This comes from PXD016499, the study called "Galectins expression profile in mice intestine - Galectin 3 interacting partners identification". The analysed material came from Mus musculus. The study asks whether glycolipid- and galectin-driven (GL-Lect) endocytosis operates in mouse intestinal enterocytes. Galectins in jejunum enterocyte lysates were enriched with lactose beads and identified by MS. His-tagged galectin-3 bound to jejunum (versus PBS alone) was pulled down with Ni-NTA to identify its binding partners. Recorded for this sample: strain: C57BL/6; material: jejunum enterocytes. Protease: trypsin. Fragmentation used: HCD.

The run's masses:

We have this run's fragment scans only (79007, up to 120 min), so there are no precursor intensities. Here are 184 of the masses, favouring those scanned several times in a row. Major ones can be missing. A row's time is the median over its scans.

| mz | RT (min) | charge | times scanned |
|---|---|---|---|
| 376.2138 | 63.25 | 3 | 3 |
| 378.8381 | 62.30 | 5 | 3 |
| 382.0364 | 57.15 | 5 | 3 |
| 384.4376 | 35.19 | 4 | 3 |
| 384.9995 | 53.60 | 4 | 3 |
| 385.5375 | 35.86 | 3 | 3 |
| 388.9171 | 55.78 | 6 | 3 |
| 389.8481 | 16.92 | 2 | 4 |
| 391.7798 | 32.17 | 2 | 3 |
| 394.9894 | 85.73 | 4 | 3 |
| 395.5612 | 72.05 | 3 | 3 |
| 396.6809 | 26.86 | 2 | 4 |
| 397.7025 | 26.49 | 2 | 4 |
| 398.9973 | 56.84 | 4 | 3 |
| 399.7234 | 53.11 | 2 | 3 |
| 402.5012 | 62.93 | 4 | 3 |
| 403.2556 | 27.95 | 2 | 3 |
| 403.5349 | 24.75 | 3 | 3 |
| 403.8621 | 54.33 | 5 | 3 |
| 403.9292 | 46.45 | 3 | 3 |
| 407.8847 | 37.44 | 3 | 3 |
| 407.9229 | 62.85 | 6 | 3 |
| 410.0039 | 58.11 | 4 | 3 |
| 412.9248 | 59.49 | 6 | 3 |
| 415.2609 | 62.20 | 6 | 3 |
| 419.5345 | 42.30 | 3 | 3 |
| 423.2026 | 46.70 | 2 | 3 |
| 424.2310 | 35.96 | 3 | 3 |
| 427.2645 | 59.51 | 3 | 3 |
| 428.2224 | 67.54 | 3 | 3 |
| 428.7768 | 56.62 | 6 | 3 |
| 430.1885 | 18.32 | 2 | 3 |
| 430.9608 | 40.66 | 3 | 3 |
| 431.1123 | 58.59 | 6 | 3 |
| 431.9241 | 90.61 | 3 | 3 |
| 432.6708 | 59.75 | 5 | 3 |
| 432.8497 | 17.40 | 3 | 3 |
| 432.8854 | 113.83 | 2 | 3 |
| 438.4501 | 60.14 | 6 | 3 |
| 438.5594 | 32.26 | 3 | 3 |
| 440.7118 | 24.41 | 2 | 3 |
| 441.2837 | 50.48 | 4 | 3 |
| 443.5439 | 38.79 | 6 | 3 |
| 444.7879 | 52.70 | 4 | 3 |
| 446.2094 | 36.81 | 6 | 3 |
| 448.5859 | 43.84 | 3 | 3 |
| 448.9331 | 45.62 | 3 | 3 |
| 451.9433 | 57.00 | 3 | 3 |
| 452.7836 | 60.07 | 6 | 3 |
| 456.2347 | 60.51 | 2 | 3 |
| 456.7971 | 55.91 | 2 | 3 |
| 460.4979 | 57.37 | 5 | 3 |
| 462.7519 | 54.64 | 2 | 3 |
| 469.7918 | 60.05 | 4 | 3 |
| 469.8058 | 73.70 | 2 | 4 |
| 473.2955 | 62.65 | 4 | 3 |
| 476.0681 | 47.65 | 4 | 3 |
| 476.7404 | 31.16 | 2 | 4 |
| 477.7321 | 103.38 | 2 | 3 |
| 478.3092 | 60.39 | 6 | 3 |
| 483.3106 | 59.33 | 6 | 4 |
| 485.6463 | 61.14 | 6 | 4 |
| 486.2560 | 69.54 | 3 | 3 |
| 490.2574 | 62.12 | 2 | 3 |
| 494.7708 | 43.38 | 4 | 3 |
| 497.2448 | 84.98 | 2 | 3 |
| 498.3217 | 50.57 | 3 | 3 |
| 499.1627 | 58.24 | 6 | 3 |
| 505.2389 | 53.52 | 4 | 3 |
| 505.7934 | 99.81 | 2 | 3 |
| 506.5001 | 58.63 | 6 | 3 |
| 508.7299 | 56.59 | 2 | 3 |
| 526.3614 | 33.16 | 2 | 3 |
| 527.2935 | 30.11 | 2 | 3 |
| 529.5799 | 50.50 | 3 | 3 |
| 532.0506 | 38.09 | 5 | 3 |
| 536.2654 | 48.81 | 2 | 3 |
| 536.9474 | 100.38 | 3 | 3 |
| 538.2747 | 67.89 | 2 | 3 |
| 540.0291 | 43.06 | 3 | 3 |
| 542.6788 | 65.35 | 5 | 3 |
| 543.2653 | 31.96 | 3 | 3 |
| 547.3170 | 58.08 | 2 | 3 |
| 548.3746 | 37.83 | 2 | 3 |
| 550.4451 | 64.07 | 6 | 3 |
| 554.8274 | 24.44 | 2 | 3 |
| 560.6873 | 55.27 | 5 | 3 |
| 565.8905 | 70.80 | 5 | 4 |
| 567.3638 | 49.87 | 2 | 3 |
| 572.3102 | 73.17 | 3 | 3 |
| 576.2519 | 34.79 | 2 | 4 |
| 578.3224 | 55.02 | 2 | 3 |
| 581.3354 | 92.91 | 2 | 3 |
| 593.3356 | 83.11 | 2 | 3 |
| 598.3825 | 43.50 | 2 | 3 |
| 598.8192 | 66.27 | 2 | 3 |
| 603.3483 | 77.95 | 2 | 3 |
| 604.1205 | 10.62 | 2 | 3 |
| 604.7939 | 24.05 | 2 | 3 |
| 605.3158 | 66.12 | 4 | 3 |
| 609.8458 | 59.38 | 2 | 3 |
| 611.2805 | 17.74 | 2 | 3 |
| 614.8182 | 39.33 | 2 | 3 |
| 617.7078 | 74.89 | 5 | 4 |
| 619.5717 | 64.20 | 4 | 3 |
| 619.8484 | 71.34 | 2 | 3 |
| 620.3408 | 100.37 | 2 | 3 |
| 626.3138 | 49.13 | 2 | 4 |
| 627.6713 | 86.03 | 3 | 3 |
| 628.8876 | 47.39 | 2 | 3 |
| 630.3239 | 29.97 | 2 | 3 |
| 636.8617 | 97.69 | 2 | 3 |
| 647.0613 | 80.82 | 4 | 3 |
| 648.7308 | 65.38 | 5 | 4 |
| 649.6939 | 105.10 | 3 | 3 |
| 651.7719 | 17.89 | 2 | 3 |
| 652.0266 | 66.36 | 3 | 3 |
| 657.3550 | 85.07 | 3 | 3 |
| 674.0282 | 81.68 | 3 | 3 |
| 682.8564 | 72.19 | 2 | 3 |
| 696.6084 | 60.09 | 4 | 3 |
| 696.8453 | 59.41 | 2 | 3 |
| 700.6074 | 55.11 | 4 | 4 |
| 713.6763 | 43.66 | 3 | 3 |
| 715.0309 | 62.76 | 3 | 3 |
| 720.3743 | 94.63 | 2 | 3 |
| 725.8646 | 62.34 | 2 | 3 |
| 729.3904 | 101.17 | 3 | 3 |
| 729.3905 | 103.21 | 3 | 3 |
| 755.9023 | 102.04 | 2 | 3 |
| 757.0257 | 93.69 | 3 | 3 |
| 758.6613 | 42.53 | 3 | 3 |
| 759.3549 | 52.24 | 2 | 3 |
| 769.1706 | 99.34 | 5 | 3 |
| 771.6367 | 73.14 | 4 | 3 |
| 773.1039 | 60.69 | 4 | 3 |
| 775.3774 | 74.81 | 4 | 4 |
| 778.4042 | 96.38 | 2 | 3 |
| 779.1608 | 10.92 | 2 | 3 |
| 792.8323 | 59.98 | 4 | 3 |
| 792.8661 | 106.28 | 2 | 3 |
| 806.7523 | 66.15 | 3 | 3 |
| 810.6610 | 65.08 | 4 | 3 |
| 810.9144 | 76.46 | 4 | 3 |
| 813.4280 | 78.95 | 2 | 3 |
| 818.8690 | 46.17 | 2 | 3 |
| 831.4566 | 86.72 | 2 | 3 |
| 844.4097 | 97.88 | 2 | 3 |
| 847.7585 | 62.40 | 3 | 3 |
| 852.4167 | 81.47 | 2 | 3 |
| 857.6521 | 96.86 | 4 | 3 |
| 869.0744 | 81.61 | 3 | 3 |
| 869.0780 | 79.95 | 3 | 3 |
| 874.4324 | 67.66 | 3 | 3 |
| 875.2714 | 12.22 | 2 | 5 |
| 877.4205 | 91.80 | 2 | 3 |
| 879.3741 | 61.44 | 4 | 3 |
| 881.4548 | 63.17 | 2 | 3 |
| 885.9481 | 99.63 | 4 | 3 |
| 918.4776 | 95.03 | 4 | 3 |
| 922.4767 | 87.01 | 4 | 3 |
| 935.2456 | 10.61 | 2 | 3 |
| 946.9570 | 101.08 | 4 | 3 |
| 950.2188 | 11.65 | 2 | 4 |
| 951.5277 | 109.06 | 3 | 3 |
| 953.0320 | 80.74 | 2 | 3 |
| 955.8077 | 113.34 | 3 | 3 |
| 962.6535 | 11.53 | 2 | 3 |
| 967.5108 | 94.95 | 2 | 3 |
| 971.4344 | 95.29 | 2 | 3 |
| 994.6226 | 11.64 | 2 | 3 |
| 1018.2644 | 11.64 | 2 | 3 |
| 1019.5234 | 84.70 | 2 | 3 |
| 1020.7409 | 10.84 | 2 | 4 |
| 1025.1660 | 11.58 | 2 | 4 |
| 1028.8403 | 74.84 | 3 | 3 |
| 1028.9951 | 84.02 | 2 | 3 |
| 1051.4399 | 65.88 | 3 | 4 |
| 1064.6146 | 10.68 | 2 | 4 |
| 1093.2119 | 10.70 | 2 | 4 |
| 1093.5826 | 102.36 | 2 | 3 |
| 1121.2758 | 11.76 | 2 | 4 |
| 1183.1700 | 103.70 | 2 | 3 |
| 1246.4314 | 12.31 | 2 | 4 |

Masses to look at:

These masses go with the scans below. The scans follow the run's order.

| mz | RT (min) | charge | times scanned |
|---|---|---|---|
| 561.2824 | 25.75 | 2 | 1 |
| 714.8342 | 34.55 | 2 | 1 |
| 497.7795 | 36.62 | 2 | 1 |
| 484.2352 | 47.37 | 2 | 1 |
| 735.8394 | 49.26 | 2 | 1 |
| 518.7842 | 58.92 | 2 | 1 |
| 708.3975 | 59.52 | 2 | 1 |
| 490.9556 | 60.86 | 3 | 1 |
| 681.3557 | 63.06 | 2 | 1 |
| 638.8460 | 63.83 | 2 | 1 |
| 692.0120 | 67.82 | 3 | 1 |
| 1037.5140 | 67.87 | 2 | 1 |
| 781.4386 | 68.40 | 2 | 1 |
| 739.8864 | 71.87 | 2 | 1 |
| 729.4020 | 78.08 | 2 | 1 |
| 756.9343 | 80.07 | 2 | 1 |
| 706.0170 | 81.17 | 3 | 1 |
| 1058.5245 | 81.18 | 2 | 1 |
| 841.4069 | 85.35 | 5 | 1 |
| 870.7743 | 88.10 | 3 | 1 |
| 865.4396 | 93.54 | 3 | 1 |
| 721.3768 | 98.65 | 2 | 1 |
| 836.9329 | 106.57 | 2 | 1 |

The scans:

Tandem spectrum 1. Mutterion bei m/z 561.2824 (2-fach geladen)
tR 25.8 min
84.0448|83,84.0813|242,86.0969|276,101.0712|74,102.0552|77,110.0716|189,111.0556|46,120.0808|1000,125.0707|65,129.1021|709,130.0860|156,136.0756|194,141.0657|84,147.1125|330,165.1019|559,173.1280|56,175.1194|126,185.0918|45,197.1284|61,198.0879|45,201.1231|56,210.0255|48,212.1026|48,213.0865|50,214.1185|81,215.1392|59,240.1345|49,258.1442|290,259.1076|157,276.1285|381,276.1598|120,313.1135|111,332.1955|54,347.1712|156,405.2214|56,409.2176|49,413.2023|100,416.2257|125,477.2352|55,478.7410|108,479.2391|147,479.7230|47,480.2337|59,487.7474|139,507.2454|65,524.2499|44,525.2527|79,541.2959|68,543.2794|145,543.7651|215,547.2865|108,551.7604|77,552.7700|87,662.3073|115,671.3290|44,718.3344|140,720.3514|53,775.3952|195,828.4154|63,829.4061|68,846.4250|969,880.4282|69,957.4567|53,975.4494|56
Annotated peaks: {"147.1125": "y1", "276.1598": "y2", "547.2865": "y4", "662.3073": "y5", "775.3952": "y6", "487.7474": "y8++", "347.1712": "b3", "846.4250": "b7", "975.4494": "b8", "129.1021": "y1-H2O", "130.0860": "y1-NH3", "258.1442": "y2-H2O", "829.4061": "y7-NH3", "478.7410": "y8-H2O++", "479.2391": "y8-NH3++", "259.1076": "b2-NH3", "828.4154": "b7-H2O", "957.4567": "b8-H2O", "479.7230": "b8-NH3++", "552.7700": "parent-NH3++", "84.0448": "imm(E-H2O)", "84.0813": "imm(K-NH3)", "86.0969": "imm(L/I)", "101.0712": "imm(Q)", "102.0552": "imm(E)", "120.0808": "imm(F)"}
Interpretation: FQALDRDEK
How sure: 99%

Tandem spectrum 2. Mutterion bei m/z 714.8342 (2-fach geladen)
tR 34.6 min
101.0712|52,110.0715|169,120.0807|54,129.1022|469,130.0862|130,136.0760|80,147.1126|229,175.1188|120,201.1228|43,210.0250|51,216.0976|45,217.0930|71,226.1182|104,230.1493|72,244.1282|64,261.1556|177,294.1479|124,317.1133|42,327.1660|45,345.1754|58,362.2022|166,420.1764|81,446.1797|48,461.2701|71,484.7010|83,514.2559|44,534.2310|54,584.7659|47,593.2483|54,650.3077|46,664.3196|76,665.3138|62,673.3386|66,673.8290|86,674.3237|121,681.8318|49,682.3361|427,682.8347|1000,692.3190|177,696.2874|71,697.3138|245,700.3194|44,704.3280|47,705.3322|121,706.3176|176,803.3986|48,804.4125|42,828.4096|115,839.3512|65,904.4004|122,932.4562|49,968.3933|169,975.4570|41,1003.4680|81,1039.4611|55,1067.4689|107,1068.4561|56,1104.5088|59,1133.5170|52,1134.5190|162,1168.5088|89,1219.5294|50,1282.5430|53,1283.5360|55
Annotated peaks: {"147.1126": "y1", "261.1556": "y2", "362.2022": "y3", "461.2701": "y4", "446.1797": "b3", "593.2483": "b4", "692.3190": "b5", "839.3512": "b6", "420.1764": "b6++", "968.3933": "b7", "484.7010": "b7++", "1067.4689": "b8", "534.2310": "b8++", "1168.5088": "b9", "1282.5430": "b10", "129.1022": "y1-H2O", "130.0862": "y1-NH3", "244.1282": "y2-NH3", "345.1754": "y3-NH3", "904.4004": "b7-CH4SO", "1003.4680": "b8-CH4SO", "1104.5088": "b9-CH4SO", "664.3196": "a5", "1039.4611": "a8", "682.8347": "parent-CH4SO++", "706.3176": "parent-NH3++", "120.0807": "imm(F)", "1283.5360": "b10 isotope"}
Interpretation: RC[Carbamidomethyl]EFVM[Oxidation]EVTNK
How sure: 99%

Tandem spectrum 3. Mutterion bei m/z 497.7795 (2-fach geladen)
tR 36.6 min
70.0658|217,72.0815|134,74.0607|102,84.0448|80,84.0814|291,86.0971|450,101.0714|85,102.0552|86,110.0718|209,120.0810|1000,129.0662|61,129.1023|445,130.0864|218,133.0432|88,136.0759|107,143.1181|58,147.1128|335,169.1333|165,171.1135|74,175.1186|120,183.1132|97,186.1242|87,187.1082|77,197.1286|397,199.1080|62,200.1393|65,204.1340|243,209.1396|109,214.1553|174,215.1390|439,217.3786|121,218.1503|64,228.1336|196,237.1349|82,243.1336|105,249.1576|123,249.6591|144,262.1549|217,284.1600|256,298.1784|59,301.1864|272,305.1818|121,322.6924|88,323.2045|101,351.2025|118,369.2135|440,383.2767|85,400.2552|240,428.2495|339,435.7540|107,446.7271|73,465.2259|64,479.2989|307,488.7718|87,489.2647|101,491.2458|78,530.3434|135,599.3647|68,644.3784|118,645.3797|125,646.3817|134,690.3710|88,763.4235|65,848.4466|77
Annotated peaks: {"147.1128": "y1", "204.1340": "y2", "305.1818": "y3", "383.2767": "b3", "530.3434": "b4", "690.3710": "b5", "848.4466": "b7", "129.1023": "y1-H2O", "130.0864": "y1-NH3", "186.1242": "y2-H2O", "187.1082": "y2-NH3", "488.7718": "parent-H2O++", "489.2647": "parent-NH3++", "74.0607": "imm(T)", "84.0814": "imm(K-NH3)", "86.0971": "imm(L/I)", "120.0810": "imm(F)", "133.0432": "imm(C(cam))"}
Interpretation: RLLFC[Carbamidomethyl]TGK
How sure: 50%
Competing matches: RLIFC[Carbamidomethyl]TGK 50%

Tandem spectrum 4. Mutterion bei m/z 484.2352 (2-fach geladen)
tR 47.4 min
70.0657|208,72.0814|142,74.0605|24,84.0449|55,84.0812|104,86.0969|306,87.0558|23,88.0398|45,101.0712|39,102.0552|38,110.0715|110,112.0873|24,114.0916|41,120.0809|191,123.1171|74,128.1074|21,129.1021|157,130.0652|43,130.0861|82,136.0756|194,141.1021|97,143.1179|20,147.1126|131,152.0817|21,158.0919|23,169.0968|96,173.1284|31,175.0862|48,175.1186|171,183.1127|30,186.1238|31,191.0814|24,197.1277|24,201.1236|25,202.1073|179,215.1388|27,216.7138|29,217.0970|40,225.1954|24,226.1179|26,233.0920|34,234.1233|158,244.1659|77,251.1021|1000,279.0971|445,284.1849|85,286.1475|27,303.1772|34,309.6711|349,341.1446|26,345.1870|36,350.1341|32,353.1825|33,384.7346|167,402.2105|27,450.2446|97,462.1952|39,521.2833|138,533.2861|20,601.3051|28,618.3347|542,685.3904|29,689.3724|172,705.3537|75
Annotated peaks: {"175.1186": "y1", "303.1772": "y2", "450.2446": "y3", "521.2833": "y4", "618.3347": "y5", "309.6711": "y5++", "689.3724": "y6", "345.1870": "y6++", "279.0971": "b2", "350.1341": "b3", "158.0919": "y1-NH3", "286.1475": "y2-NH3", "601.3051": "y5-NH3", "88.0398": "a1", "251.1021": "a2", "141.1021": "internal AP-CO", "169.0968": "internal AP", "70.0657": "imm(P)", "84.0449": "imm(Q-NH3)", "101.0712": "imm(Q)", "112.0873": "imm(R-NH3)", "120.0809": "imm(F)", "136.0756": "imm(Y)"}
Interpretation: DYAPAFQR
How sure: 99%

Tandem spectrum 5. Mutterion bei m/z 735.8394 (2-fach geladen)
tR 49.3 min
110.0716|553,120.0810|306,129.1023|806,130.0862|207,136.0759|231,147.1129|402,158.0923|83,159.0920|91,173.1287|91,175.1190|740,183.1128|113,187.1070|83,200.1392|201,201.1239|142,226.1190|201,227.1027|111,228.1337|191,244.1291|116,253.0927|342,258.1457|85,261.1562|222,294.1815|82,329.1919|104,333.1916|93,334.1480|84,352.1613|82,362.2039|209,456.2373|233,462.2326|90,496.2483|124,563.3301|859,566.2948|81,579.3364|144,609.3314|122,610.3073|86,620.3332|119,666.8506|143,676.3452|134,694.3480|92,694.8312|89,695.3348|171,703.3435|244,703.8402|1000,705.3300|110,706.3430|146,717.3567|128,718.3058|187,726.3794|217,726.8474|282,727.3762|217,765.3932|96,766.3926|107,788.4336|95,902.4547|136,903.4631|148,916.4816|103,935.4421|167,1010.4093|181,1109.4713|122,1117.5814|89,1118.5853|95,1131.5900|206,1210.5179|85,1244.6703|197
Annotated peaks: {"147.1129": "y1", "261.1562": "y2", "362.2039": "y3", "1010.4093": "b7", "1109.4713": "b8", "1210.5179": "b9", "129.1023": "y1-H2O", "130.0862": "y1-NH3", "244.1291": "y2-NH3", "703.8402": "parent-CH4SO++", "120.0810": "imm(F)"}
Interpretation: [Acetyl]-RC[Carbamidomethyl]EFVM[Oxidation]EVTNK
How sure: 25%

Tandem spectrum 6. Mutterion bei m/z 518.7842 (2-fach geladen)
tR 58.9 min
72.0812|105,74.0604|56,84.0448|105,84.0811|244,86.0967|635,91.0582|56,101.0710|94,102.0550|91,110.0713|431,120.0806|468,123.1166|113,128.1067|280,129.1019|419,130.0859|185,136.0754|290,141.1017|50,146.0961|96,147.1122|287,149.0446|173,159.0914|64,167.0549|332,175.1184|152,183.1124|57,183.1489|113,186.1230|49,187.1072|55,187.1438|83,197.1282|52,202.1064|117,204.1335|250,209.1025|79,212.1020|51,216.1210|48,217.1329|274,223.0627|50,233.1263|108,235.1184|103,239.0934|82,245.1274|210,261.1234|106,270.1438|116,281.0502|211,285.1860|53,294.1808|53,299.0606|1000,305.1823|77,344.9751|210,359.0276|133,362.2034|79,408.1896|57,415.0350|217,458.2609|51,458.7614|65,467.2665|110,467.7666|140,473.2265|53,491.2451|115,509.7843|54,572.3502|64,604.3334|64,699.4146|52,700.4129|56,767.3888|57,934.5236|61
Annotated peaks: {"147.1122": "y1", "204.1335": "y2", "305.1823": "y3", "572.3502": "b4", "129.1019": "y1-H2O", "130.0859": "y1-NH3", "186.1230": "y2-H2O", "187.1072": "y2-NH3", "509.7843": "parent-H2O++", "74.0604": "imm(T)", "84.0811": "imm(K-NH3)", "86.0967": "imm(L/I)", "120.0806": "imm(F)"}
Interpretation: [Acetyl]-RLLFC[Carbamidomethyl]TGK
How sure: 70%

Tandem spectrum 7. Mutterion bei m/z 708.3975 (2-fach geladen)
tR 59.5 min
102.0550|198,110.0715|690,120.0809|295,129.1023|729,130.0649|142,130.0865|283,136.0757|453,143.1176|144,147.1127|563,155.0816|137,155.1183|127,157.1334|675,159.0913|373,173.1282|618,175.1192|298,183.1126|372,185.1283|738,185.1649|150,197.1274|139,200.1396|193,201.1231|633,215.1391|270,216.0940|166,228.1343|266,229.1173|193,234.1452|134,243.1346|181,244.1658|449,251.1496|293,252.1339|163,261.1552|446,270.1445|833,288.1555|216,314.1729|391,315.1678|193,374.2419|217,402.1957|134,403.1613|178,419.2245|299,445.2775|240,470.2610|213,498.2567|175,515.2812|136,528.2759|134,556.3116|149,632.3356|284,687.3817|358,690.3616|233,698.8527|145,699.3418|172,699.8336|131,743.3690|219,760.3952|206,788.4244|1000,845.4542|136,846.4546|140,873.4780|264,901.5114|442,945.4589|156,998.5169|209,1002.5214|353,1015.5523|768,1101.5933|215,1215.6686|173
Annotated peaks: {"147.1127": "y1", "261.1552": "y2", "374.2419": "y3", "445.2775": "y4", "687.3817": "y6", "788.4244": "y7", "901.5114": "y8", "1015.5523": "y9", "1215.6686": "y11", "201.1231": "b2", "288.1555": "b3", "515.2812": "b5", "129.1023": "y1-H2O", "130.0865": "y1-NH3", "556.3116": "y5-NH3", "998.5169": "y9-NH3", "183.1126": "b2-H2O", "270.1445": "b3-H2O", "498.2567": "b5-NH3", "173.1282": "a2", "315.1678": "internal SLN", "402.1957": "internal SSLN"}
Interpretation: LSSLNLTNQALNK
How sure: 99%

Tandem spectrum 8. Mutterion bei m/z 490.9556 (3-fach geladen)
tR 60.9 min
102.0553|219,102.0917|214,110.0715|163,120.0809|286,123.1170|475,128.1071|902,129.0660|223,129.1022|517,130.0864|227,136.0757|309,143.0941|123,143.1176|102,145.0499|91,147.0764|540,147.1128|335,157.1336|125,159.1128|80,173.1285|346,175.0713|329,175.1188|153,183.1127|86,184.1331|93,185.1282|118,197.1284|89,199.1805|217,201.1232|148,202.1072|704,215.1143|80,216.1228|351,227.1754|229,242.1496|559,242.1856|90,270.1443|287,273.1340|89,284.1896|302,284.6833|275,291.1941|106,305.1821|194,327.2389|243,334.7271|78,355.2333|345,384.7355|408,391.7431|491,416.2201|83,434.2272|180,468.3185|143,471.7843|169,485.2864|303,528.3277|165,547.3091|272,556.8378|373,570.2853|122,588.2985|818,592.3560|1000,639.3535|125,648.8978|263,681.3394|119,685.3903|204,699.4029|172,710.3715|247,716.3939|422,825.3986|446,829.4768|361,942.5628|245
Annotated peaks: {"147.1128": "y1", "588.2985": "y5", "716.3939": "y6", "829.4768": "y7", "942.5628": "y8", "471.7843": "y8++", "528.3277": "y9++", "556.8378": "y10++", "592.3560": "y11++", "648.8978": "y12++", "175.0713": "b2", "129.1022": "y1-H2O", "130.0864": "y1-NH3", "570.2853": "y5-H2O", "270.1443": "b3-H2O", "147.0764": "a2", "242.1496": "internal IAG", "355.2333": "internal IAGL", "102.0553": "imm(E)"}
Interpretation: SSIAGLLLKPTNEK
How sure: 99%

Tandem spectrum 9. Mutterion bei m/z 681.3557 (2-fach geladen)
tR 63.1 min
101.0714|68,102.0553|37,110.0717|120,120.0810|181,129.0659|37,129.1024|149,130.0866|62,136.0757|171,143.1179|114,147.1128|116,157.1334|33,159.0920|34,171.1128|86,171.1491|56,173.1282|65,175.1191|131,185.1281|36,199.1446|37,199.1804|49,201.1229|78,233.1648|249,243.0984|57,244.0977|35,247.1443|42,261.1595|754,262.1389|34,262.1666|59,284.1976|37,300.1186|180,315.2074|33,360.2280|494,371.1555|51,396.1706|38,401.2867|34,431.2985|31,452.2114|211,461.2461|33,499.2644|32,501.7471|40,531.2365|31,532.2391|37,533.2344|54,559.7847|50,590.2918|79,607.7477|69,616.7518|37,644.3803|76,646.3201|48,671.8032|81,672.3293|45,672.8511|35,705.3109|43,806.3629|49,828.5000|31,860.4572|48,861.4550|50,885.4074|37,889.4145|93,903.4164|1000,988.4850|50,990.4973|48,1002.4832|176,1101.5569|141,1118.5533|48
Annotated peaks: {"175.1191": "y1", "461.2461": "y4", "590.2918": "y5", "705.3109": "y6", "806.3629": "y7", "903.4164": "y8", "452.2114": "y8++", "1002.4832": "y9", "501.7471": "y9++", "1101.5569": "y10", "261.1595": "b2", "360.2280": "b3", "885.4074": "y8-H2O", "233.1648": "a2", "171.1491": "internal VV-CO", "199.1446": "internal VV", "247.1443": "internal FV", "101.0714": "imm(Q)", "102.0553": "imm(E)", "120.0810": "imm(F)"}
Interpretation: LFVVPTDESQAR
How sure: 99%

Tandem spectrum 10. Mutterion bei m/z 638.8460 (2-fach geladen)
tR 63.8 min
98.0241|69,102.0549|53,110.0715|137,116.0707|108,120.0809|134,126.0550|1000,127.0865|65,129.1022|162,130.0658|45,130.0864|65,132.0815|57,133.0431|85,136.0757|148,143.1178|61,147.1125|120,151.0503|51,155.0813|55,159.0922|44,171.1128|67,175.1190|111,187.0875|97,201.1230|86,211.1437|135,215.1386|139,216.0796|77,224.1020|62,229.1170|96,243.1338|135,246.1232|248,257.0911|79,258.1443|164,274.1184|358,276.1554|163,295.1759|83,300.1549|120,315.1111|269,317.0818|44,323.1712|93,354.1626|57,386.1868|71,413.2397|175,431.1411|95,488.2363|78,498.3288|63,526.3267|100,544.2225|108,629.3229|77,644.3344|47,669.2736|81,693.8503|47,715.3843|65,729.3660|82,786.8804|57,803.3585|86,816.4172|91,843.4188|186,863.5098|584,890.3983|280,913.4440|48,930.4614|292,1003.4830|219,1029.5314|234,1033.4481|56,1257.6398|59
Annotated peaks: {"175.1190": "y1", "863.5098": "y9", "155.0813": "b2", "315.1111": "b3", "127.0865": "a2", "133.0431": "imm(C(cam))"}
Interpretation: GPC[Carbamidomethyl]VPGIAVGPPR
How sure: 90%

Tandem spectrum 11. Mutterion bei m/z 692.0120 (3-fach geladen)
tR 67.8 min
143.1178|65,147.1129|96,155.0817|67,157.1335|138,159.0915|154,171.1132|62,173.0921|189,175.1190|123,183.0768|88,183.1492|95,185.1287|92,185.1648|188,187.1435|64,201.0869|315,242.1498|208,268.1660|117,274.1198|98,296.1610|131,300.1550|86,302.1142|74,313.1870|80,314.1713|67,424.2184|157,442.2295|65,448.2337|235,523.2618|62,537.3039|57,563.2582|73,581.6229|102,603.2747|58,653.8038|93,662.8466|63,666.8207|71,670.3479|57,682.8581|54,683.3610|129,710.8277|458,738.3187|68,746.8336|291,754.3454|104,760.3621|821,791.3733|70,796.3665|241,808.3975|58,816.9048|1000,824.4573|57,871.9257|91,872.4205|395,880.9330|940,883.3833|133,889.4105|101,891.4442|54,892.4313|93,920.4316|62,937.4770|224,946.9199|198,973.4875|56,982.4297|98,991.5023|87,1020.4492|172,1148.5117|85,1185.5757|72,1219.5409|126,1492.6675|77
Annotated peaks: {"175.1190": "y1", "448.2337": "y3", "563.2582": "y4", "791.3733": "y6", "653.8038": "y10++", "710.8277": "y11++", "760.3621": "y12++", "816.9048": "y13++", "880.9330": "y14++", "937.4770": "y15++", "201.0869": "b2", "314.1713": "b3", "442.2295": "b4", "808.3975": "y13-NH3++", "871.9257": "y14-H2O++", "872.4205": "y14-NH3++", "183.0768": "b2-H2O", "296.1610": "b3-H2O", "424.2184": "b4-H2O", "537.3039": "b5-H2O", "682.8581": "b12-H2O++", "683.3610": "b12-NH3++", "173.0921": "a2", "157.1335": "internal AI-CO", "185.1287": "internal AI", "242.1498": "internal IQ", "274.1198": "internal LC[Carbamidomethyl]", "313.1870": "internal AIQ"}
Interpretation: EAIQLVNTREEVEDLC[Carbamidomethyl]R
How sure: 99%

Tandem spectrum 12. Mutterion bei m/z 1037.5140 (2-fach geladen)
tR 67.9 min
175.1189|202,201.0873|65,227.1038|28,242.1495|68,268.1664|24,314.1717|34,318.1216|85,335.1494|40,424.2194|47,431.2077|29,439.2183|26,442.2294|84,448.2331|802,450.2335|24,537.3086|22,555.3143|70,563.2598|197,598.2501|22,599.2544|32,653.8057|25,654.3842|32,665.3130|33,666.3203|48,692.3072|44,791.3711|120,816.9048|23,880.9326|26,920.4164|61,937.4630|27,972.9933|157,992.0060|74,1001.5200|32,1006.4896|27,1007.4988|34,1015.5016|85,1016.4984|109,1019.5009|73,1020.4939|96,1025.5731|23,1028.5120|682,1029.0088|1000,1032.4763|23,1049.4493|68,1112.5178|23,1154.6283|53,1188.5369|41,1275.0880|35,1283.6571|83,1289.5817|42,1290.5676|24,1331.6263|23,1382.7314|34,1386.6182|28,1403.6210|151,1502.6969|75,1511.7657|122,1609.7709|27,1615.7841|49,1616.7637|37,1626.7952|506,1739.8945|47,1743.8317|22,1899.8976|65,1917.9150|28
Same neutral mass as scan 11, in a different charge state and at about the same time. Shared peaks include that scan's b4, y1, y3, y4, y6, y10++, y13++ and y14++.
Annotated peaks: {"175.1189": "y1", "335.1494": "y2", "448.2331": "y3", "563.2598": "y4", "692.3072": "y5", "791.3711": "y6", "920.4164": "y7", "1049.4493": "y8", "653.8057": "y10++", "816.9048": "y13++", "880.9326": "y14++", "972.9933": "y16++", "201.0873": "b2", "314.1717": "b3", "442.2294": "b4", "555.3143": "b5", "654.3842": "b6", "1025.5731": "b9", "1283.6571": "b11", "1382.7314": "b12", "1511.7657": "b13", "1626.7952": "b14", "1739.8945": "b15", "1899.8976": "b16", "318.1216": "y2-NH3", "431.2077": "y3-NH3", "1188.5369": "y9-NH3", "1289.5817": "y10-NH3", "1403.6210": "y11-NH3", "1502.6969": "y12-NH3", "1615.7841": "y13-NH3", "1743.8317": "y14-NH3", "424.2194": "b4-H2O", "537.3086": "b5-H2O", "1609.7709": "b14-NH3", "1028.5120": "parent-H2O++", "1029.0088": "parent-NH3++", "242.1495": "internal IQ"}
Interpretation: EAIQLVNTREEVEDLC[Carbamidomethyl]R
How sure: 99%

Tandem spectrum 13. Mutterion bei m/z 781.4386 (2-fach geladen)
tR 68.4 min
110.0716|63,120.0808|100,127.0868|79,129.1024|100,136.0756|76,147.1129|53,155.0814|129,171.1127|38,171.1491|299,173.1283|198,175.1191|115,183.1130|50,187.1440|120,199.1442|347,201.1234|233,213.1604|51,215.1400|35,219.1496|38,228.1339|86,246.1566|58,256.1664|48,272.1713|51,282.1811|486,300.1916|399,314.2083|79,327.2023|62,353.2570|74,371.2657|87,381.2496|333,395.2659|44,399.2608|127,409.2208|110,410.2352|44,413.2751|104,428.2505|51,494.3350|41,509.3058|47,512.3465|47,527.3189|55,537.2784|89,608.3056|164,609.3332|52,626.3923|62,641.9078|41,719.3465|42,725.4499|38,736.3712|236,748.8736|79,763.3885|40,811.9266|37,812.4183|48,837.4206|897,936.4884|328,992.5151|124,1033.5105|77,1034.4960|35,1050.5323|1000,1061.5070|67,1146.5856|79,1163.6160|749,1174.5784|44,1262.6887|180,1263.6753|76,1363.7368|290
Annotated peaks: {"175.1191": "y1", "246.1566": "y2", "409.2208": "y3", "537.2784": "y4", "736.3712": "y6", "837.4206": "y7", "936.4884": "y8", "1050.5323": "y9", "1163.6160": "y10", "1262.6887": "y11", "1363.7368": "y12", "199.1442": "b2", "300.1916": "b3", "399.2608": "b4", "512.3465": "b5", "626.3923": "b6", "725.4499": "b7", "719.3465": "y6-NH3", "1033.5105": "y9-NH3", "1146.5856": "y10-NH3", "282.1811": "b3-H2O", "381.2496": "b4-H2O", "494.3350": "b5-H2O", "171.1491": "a2", "371.2657": "a4", "173.1283": "internal VT-CO", "183.1130": "internal VT-H2O", "201.1234": "internal VT", "213.1604": "internal VL", "228.1339": "internal LN", "314.2083": "internal TVL", "327.2023": "internal VLN", "413.2751": "internal VTVL", "428.2505": "internal TVLN", "136.0756": "imm(Y)"}
Interpretation: VVTVLNVTQAQYAR
How sure: 99%

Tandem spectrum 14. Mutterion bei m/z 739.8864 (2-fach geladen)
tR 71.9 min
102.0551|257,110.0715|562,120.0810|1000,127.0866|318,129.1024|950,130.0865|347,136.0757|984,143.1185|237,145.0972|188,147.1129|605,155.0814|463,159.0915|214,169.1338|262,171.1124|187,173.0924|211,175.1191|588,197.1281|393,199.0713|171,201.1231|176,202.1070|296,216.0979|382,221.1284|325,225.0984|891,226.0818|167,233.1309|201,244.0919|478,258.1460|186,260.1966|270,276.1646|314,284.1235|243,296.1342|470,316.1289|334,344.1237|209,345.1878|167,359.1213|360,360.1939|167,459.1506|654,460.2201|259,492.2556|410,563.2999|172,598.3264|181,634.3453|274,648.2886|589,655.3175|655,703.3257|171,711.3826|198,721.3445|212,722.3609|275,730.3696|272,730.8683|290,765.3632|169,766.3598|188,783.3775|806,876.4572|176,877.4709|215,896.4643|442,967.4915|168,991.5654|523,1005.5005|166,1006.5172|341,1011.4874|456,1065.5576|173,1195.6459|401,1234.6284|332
Annotated peaks: {"147.1129": "y1", "991.5654": "y8", "1195.6459": "y10", "598.3264": "y10++", "155.0814": "b2", "284.1235": "b3", "129.1024": "y1-H2O", "130.0865": "y1-NH3", "258.1460": "y2-H2O", "127.0866": "a2", "102.0551": "imm(E)", "120.0810": "imm(F)"}
Interpretation: GPEGFGFLLREEK
How sure: 90%

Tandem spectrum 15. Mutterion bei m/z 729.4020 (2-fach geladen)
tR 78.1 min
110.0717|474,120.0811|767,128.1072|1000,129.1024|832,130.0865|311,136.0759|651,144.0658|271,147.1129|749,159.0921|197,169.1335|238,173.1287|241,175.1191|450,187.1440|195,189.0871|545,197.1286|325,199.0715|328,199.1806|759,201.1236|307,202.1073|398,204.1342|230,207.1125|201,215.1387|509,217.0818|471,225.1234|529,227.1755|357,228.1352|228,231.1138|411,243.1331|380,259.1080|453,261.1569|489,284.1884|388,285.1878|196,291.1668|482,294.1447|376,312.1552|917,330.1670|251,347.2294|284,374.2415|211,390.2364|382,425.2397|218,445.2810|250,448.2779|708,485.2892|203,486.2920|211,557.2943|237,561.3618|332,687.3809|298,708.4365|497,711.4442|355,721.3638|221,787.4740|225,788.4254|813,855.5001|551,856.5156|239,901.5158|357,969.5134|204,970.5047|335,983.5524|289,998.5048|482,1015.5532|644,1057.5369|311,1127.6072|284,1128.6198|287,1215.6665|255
Against scan 7, this peptide measures about 42.01 Da heavier. The peaks in common include that scan's y2, y3, y4, y6, y7, y8, y9 and y11. Moved by the same mass: that scan's b2 to 243.1331, b3 to 330.1670, b5 to 557.2943.
Annotated peaks: {"147.1129": "y1", "261.1569": "y2", "374.2415": "y3", "445.2810": "y4", "687.3809": "y6", "788.4254": "y7", "901.5158": "y8", "1015.5532": "y9", "1215.6665": "y11", "243.1331": "b2", "330.1670": "b3", "557.2943": "b5", "129.1024": "y1-H2O", "130.0865": "y1-NH3", "225.1234": "b2-H2O", "312.1552": "b3-H2O", "425.2397": "b4-H2O", "128.1072": "a1", "215.1387": "a2"}
Interpretation: [Acetyl]-LSSLNLTNQALNK
How sure: 85%

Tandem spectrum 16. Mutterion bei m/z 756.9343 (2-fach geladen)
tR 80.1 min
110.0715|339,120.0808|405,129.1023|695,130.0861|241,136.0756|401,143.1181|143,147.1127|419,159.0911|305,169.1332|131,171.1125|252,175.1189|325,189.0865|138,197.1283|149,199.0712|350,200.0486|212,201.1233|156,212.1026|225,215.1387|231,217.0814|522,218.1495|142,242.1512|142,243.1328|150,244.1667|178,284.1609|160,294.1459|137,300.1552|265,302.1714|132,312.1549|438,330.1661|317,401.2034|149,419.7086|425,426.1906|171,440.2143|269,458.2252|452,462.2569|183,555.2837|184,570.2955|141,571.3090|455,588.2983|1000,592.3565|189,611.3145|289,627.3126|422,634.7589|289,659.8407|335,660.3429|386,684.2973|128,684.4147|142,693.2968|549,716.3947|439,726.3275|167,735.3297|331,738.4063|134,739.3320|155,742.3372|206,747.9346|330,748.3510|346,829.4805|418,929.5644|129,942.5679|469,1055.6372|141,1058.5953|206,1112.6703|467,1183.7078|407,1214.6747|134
Compared with scan 8, this peptide measures about 42.01 Da heavier. The peaks in common include scan 8's y1, y5, y6, y7, y8 and y11++. Shifted by that mass: scan 8's b2 to 217.0814.
Annotated peaks: {"147.1127": "y1", "588.2983": "y5", "716.3947": "y6", "829.4805": "y7", "942.5679": "y8", "1055.6372": "y9", "1112.6703": "y10", "1183.7078": "y11", "592.3565": "y11++", "217.0814": "b2", "330.1661": "b3", "401.2034": "b4", "458.2252": "b5", "571.3090": "b6", "129.1023": "y1-H2O", "130.0861": "y1-NH3", "570.2955": "y5-H2O", "199.0712": "b2-H2O", "312.1549": "b3-H2O", "440.2143": "b5-H2O", "189.0865": "a2", "302.1714": "a3", "747.9346": "parent-H2O++", "143.1181": "internal GL-CO", "171.1125": "internal GL", "201.1233": "internal SI", "242.1512": "internal IAG"}
Interpretation: [Acetyl]-SSIAGLLLKPTNEK
How sure: 85%

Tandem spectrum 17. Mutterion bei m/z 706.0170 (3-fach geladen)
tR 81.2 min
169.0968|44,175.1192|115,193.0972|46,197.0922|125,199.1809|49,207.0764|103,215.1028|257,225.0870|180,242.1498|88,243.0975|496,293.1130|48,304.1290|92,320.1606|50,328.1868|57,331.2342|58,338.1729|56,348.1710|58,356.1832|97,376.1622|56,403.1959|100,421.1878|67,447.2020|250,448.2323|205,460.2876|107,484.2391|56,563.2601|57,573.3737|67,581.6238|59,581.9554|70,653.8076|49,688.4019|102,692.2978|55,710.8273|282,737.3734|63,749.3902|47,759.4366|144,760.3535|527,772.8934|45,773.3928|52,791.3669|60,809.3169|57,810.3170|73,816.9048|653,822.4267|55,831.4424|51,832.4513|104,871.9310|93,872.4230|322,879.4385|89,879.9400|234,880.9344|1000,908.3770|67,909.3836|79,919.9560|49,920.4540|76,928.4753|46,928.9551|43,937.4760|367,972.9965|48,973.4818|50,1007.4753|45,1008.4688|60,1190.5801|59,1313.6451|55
Compared with scan 11, the neutral mass is about 42.02 Da heavier. Shared peaks include that scan's y4, y6, y10++, y11++, y12++, y13++, y14++ and y15++. Moved by the same mass: scan 11's b2 to 243.0975, b3 to 356.1832, b4 to 484.2391.
Annotated peaks: {"175.1192": "y1", "448.2323": "y3", "563.2601": "y4", "692.2978": "y5", "791.3669": "y6", "653.8076": "y10++", "710.8273": "y11++", "760.3535": "y12++", "816.9048": "y13++", "880.9344": "y14++", "937.4760": "y15++", "972.9965": "y16++", "243.0975": "b2", "356.1832": "b3", "484.2391": "b4", "871.9310": "y14-H2O++", "872.4230": "y14-NH3++", "928.4753": "y15-H2O++", "928.9551": "y15-NH3++", "225.0870": "b2-H2O", "338.1729": "b3-H2O", "215.1028": "a2", "328.1868": "a3", "242.1498": "internal IQ"}
Interpretation: [Acetyl]-EAIQLVNTREEVEDLC[Carbamidomethyl]R
How sure: 85%

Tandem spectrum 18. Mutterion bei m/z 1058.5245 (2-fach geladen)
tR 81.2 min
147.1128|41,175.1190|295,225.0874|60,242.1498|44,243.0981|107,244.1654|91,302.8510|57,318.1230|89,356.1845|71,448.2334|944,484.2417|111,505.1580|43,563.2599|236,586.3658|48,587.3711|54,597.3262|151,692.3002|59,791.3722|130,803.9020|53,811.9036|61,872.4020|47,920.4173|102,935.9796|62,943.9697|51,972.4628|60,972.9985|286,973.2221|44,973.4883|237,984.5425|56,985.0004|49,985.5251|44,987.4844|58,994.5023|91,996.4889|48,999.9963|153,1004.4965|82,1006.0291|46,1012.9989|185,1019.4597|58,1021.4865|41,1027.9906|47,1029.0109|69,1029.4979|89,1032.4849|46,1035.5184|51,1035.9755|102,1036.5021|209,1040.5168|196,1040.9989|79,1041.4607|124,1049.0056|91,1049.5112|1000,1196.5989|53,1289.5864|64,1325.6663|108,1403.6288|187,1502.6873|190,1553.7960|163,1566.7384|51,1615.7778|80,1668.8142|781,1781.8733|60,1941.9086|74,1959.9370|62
Same neutral mass as scan 17, at another charge and at about the same time. Shared peaks include scan 17's b3, b4, y1, y3, y4, y5, y6 and y16++.
Annotated peaks: {"175.1190": "y1", "448.2334": "y3", "563.2599": "y4", "692.3002": "y5", "791.3722": "y6", "920.4173": "y7", "972.9985": "y16++", "243.0981": "b2", "356.1845": "b3", "484.2417": "b4", "597.3262": "b5", "1325.6663": "b11", "1553.7960": "b13", "1668.8142": "b14", "1781.8733": "b15", "1941.9086": "b16", "318.1230": "y2-NH3", "1289.5864": "y10-NH3", "1403.6288": "y11-NH3", "1502.6873": "y12-NH3", "1615.7778": "y13-NH3", "225.0874": "b2-H2O", "1049.5112": "parent-H2O++", "242.1498": "internal IQ"}
Interpretation: [Acetyl]-EAIQLVNTREEVEDLC[Carbamidomethyl]R
How sure: 90%

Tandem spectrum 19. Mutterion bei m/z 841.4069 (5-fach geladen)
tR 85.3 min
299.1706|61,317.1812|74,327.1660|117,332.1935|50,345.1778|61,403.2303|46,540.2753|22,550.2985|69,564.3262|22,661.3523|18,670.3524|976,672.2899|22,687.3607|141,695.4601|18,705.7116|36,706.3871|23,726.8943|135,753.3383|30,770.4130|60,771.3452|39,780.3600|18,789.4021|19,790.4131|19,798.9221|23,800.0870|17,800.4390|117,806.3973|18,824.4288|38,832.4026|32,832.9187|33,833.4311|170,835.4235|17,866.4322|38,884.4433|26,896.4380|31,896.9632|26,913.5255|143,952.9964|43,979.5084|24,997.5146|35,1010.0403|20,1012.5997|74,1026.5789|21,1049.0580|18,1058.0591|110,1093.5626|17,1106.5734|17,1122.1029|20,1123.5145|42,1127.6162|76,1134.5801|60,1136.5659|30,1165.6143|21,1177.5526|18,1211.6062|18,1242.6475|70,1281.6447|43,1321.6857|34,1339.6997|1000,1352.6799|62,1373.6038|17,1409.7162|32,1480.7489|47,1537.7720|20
Annotated peaks: {"896.4380": "y15++", "952.9964": "y16++", "1058.0591": "y18++", "705.7116": "y18+++", "1093.5626": "y19++", "1122.1029": "y20++", "1165.6143": "y21++", "1373.6038": "b12", "1049.0580": "y18-H2O++", "771.3452": "b13-H2O++"}
Interpretation: VNPSQTHNNM[Oxidation]YAWGQESGAPILTDDVSLQVFM[Oxidation]DHLKK
How sure: 25%
Competing matches: VNPSQTHNNMYAW[Oxidation]GQESGAPILTDDVSLQVFM[Oxidation]DHLKK 5%; VNP[Oxidation]SQTHNNMYAWGQESGAPILTDDVSLQVFM[Oxidation]DHLKK 5%

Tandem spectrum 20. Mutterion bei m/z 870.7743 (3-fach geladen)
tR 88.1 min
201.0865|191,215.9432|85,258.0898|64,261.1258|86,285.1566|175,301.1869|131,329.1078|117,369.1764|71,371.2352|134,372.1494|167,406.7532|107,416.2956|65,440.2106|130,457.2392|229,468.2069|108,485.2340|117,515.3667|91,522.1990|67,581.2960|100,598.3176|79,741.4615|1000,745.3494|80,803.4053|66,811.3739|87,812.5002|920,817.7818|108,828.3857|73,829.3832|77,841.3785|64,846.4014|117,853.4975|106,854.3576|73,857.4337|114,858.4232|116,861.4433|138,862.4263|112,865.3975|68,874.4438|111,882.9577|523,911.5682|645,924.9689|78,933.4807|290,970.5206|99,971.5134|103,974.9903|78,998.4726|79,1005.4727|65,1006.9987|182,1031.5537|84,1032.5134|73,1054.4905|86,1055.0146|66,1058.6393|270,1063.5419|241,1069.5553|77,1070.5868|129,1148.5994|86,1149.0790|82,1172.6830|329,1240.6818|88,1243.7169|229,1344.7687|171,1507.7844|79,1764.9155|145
Annotated peaks: {"416.2956": "y3", "515.3667": "y4", "741.4615": "y6", "371.2352": "y6++", "812.5002": "y7", "406.7532": "y7++", "911.5682": "y8", "1058.6393": "y9", "1172.6830": "y10", "1243.7169": "y11", "1344.7687": "y12", "1764.9155": "y15", "882.9577": "y15++", "933.4807": "y16++", "1006.9987": "y17++", "1063.5419": "y18++", "1148.5994": "y20++", "201.0865": "b2", "372.1494": "b4", "485.2340": "b5", "598.3176": "b6", "745.3494": "b7", "846.4014": "b8", "874.4438": "y15-NH3++", "924.9689": "y16-NH3++", "998.4726": "y17-NH3++", "1055.0146": "y18-NH3++", "468.2069": "b5-NH3", "581.2960": "b6-NH3", "828.3857": "b8-H2O", "829.3832": "b8-NH3", "457.2392": "a5", "258.0898": "internal PC[Carbamidomethyl]", "261.1258": "internal LM[Oxidation]", "285.1566": "internal NGL", "522.1990": "internal TPC[Carbamidomethyl]Y"}
Interpretation: AENGLLM[Oxidation]TPC[Carbamidomethyl]YTANFVAPEVLKR
How sure: 99%

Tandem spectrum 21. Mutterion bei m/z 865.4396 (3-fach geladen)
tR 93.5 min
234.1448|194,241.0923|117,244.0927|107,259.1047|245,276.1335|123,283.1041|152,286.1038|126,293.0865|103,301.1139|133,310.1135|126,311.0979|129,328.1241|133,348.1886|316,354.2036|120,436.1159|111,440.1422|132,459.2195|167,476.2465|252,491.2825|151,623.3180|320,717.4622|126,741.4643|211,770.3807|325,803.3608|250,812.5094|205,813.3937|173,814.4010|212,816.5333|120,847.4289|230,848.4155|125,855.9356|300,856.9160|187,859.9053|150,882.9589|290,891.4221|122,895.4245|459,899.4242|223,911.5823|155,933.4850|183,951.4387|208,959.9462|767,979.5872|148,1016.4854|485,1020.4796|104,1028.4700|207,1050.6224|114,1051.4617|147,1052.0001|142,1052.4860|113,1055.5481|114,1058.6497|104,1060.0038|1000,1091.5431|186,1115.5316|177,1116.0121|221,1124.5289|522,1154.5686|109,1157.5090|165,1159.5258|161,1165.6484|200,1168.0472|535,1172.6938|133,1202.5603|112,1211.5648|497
Compared with scan 20, this peptide measures about 16.00 Da lighter. Recurring here: scan 20's y6, y7, y8, y9, y10, y15++ and y16++. Shifted by that mass, divided by the ion's charge: that scan's y18++ to 1055.5481.
Annotated peaks: {"741.4643": "y6", "812.5094": "y7", "911.5823": "y8", "1058.6497": "y9", "1172.6938": "y10", "882.9589": "y15++", "933.4850": "y16++", "1055.5481": "y18++", "813.3937": "b8-NH3"}
Interpretation: AENGLLMTPC[Carbamidomethyl]YTANFVAPEVLKR
How sure: 90%
Likely co-fragmented peptide: GNSSESIEAIREYEEEFFQNSK, 3+, precursor 865.06. Ions: y2 234.1448, b3 259.1047, y3 348.1886, y4 476.2465, y5 623.3180, y8 1028.4700

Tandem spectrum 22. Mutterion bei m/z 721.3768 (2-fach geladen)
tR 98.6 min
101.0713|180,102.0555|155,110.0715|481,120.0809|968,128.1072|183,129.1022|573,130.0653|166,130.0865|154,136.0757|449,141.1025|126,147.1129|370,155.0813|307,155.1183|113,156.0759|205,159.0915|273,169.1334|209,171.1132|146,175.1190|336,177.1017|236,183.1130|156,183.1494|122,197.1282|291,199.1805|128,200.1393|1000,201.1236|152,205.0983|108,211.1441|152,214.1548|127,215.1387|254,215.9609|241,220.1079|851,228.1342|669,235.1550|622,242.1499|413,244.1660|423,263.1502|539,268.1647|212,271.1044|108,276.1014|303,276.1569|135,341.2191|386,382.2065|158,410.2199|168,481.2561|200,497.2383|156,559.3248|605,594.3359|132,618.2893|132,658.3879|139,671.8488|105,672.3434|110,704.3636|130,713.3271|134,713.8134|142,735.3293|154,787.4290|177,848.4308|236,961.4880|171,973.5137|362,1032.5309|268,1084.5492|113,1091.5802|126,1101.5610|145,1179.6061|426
Annotated peaks: {"147.1129": "y1", "276.1569": "y2", "735.3293": "y6", "848.4308": "y7", "961.4880": "y8", "1032.5309": "y9", "1179.6061": "y10", "263.1502": "b2", "410.2199": "b3", "481.2561": "b4", "594.3359": "b5", "129.1022": "y1-H2O", "130.0865": "y1-NH3", "235.1550": "a2", "102.0555": "imm(E)", "110.0715": "imm(H)", "120.0809": "imm(F)", "159.0915": "imm(W)"}
Interpretation: [Delta:H(2)C(2)]-VHFALLGTWDEK
How sure: 75%

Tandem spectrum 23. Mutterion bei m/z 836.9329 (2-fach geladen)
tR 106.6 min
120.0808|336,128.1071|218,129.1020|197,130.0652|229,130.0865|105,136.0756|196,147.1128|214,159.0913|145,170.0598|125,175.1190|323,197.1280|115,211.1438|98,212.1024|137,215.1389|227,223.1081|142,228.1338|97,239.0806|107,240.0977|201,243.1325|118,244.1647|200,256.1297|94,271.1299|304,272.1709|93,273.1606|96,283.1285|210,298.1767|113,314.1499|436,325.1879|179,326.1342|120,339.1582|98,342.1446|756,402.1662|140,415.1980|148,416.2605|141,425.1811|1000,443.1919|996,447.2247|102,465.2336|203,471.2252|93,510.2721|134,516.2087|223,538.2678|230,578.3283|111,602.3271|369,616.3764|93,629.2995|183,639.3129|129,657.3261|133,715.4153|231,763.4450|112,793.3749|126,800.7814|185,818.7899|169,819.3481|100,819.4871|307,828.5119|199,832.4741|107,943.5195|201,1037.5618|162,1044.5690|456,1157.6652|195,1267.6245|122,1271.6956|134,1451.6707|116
Annotated peaks: {"175.1190": "y1", "416.2605": "y3", "602.3271": "y5", "715.4153": "y6", "943.5195": "y8", "1044.5690": "y9", "1157.6652": "y10", "1271.6956": "y11", "271.1299": "b2", "402.1662": "b3", "516.2087": "b4", "629.2995": "b5", "128.1071": "a1", "243.1325": "a2"}
Interpretation: [Acetyl]-IDMNLTDLLGELQR
How sure: 85%

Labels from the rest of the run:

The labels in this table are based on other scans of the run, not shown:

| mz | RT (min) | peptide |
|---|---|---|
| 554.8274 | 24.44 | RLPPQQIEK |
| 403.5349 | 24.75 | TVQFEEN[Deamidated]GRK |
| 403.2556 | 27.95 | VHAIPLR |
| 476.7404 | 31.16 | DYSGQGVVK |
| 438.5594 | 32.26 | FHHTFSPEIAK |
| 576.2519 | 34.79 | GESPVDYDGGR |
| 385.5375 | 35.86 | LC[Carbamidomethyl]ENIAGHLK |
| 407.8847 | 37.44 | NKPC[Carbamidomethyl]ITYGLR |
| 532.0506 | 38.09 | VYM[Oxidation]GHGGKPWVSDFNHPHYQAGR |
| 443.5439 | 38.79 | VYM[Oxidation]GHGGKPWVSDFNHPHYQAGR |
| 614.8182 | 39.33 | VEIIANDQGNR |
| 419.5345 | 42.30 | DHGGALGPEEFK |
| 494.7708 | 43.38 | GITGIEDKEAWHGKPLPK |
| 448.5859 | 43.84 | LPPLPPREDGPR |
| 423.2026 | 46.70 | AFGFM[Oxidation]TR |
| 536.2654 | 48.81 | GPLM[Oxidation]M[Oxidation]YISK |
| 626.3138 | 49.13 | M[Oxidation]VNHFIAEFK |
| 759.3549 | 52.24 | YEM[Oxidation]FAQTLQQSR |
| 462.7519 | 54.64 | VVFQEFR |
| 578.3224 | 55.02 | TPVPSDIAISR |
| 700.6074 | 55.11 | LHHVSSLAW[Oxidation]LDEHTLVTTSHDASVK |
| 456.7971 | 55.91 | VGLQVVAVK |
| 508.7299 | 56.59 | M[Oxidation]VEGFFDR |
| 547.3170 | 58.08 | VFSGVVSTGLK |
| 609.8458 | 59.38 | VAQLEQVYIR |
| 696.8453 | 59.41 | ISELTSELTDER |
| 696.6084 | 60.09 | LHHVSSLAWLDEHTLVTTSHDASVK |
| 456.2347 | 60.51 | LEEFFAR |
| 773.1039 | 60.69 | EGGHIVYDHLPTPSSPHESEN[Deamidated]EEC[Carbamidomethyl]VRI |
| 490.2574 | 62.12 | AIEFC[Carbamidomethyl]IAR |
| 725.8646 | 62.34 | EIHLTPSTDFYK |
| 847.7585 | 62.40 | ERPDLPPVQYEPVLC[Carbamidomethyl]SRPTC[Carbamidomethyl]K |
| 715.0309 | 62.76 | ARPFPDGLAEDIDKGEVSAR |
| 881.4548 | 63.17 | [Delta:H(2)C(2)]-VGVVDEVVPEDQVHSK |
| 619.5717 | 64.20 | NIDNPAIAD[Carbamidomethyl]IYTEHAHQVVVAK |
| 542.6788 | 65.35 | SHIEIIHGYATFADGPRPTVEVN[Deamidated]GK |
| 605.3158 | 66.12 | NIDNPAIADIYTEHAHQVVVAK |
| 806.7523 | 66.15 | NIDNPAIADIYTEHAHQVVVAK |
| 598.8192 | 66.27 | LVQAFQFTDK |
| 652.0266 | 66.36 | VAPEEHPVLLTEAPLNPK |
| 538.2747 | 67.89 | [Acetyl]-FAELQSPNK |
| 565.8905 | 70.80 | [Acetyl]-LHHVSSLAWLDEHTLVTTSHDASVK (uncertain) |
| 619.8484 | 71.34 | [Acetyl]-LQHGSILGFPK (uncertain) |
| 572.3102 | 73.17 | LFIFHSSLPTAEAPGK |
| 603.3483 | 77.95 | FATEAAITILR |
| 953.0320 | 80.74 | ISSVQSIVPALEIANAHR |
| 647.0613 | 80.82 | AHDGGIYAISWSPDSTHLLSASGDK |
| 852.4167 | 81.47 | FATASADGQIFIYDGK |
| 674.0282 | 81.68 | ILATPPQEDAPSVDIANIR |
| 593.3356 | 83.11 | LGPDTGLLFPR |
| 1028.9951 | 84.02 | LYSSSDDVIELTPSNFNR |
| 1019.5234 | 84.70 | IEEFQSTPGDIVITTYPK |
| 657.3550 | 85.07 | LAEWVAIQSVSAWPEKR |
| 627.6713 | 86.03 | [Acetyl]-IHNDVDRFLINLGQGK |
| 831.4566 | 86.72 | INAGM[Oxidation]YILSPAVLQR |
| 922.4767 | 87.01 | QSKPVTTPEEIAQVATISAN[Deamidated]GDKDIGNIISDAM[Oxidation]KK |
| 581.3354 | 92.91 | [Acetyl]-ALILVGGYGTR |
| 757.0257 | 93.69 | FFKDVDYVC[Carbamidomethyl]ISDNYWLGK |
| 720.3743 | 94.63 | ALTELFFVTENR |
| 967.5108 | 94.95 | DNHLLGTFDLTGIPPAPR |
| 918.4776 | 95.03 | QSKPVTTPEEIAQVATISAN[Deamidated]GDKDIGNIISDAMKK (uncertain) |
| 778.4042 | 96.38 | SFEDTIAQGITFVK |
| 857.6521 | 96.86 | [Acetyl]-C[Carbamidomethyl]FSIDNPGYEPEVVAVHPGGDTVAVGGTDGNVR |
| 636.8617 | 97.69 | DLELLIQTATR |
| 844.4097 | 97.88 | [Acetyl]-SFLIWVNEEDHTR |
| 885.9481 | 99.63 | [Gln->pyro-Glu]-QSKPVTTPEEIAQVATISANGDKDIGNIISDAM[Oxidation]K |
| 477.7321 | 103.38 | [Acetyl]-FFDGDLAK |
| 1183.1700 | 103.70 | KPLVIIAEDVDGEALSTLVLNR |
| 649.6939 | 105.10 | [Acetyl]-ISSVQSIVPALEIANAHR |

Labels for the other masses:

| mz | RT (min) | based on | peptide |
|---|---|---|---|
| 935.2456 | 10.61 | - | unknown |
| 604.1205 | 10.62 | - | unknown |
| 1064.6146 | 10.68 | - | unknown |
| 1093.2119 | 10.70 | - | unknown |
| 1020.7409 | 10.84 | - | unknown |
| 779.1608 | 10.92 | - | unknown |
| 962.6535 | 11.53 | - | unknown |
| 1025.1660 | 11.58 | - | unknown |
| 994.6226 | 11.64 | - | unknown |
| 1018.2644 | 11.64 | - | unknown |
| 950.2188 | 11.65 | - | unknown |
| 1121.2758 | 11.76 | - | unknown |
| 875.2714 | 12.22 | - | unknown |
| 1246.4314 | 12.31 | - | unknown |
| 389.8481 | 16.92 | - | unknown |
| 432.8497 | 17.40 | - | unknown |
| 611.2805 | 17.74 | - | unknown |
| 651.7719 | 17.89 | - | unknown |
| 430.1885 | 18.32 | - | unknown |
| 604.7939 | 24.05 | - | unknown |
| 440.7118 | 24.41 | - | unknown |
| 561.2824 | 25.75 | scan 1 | FQALDRDEK |
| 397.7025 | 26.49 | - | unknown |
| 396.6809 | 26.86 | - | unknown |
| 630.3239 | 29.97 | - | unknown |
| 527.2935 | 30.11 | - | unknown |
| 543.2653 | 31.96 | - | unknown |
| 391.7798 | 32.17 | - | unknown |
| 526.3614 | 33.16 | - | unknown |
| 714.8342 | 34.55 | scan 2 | RC[Carbamidomethyl]EFVM[Oxidation]EVTNK |
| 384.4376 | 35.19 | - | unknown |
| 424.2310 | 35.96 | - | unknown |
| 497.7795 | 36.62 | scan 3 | RLLFC[Carbamidomethyl]TGK (I or L uncertain) |
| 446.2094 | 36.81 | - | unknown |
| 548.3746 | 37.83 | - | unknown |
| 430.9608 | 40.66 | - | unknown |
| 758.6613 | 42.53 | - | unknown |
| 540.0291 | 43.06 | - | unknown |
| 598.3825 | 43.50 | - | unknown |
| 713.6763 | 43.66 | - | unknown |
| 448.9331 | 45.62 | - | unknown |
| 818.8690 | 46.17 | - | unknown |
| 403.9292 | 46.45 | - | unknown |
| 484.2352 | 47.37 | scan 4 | DYAPAFQR |
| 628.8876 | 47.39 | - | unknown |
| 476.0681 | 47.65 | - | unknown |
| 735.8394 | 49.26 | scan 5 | [Acetyl]-RC[Carbamidomethyl]EFVM[Oxidation]EVTNK (only a guess) |
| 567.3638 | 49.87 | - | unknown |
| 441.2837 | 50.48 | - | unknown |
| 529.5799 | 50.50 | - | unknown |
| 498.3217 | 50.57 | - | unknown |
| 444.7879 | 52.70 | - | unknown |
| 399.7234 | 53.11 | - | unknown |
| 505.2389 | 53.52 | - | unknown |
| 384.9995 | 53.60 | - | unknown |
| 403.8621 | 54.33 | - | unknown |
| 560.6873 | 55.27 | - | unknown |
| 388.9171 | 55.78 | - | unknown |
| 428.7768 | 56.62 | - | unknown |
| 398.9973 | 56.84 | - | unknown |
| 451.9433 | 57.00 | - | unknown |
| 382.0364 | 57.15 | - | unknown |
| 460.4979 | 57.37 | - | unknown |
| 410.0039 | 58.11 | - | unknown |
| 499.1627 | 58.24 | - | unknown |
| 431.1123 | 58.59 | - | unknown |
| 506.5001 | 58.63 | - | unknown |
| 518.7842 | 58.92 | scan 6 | [Acetyl]-RLLFC[Carbamidomethyl]TGK (uncertain) |
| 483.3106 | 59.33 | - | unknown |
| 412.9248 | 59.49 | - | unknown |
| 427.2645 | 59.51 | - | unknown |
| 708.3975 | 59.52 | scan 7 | LSSLNLTNQALNK |
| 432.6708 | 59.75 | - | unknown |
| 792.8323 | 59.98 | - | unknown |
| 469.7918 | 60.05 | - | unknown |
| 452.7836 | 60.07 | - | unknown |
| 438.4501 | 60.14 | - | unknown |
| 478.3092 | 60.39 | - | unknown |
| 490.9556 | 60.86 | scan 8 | SSIAGLLLKPTNEK |
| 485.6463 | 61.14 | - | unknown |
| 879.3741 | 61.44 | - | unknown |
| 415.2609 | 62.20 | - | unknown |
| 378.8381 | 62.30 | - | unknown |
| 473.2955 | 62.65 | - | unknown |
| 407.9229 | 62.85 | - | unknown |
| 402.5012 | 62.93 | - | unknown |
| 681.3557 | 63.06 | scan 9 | LFVVPTDESQAR |
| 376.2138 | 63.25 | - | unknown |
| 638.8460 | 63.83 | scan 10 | GPC[Carbamidomethyl]VPGIAVGPPR |
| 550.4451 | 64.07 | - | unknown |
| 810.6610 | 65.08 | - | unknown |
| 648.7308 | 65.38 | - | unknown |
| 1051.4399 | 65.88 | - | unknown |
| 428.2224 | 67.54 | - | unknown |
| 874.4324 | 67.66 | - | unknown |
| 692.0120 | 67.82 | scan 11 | EAIQLVNTREEVEDLC[Carbamidomethyl]R |
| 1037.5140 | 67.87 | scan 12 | EAIQLVNTREEVEDLC[Carbamidomethyl]R |
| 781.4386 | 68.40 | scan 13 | VVTVLNVTQAQYAR |
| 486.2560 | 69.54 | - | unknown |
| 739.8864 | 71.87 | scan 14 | GPEGFGFLLREEK |
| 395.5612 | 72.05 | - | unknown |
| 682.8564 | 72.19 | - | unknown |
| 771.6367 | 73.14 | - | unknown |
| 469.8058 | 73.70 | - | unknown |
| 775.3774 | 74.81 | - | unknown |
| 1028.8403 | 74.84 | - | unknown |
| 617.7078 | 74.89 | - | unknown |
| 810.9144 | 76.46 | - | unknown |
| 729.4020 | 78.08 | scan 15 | [Acetyl]-LSSLNLTNQALNK |
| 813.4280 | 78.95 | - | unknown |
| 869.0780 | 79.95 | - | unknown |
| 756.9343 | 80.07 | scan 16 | [Acetyl]-SSIAGLLLKPTNEK |
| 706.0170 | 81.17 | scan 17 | [Acetyl]-EAIQLVNTREEVEDLC[Carbamidomethyl]R |
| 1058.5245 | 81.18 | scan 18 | [Acetyl]-EAIQLVNTREEVEDLC[Carbamidomethyl]R |
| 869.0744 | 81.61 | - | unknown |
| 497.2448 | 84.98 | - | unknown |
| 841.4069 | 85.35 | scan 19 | VNPSQTHNNM[Oxidation]YAWGQESGAPILTDDVSLQVFM[Oxidation]DHLKK (only a guess) |
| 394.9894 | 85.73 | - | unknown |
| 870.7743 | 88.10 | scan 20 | AENGLLM[Oxidation]TPC[Carbamidomethyl]YTANFVAPEVLKR |
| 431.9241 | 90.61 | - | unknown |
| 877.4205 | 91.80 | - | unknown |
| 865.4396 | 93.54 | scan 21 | AENGLLMTPC[Carbamidomethyl]YTANFVAPEVLKR |
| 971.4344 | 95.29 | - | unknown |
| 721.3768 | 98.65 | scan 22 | [Delta:H(2)C(2)]-VHFALLGTWDEK (uncertain) |
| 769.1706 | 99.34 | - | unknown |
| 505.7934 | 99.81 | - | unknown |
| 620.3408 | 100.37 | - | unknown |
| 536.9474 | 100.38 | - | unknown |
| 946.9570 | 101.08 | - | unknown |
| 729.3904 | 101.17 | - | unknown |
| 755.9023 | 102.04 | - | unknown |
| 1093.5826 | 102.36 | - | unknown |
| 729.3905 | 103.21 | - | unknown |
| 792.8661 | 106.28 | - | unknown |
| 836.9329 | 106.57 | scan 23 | [Acetyl]-IDMNLTDLLGELQR |
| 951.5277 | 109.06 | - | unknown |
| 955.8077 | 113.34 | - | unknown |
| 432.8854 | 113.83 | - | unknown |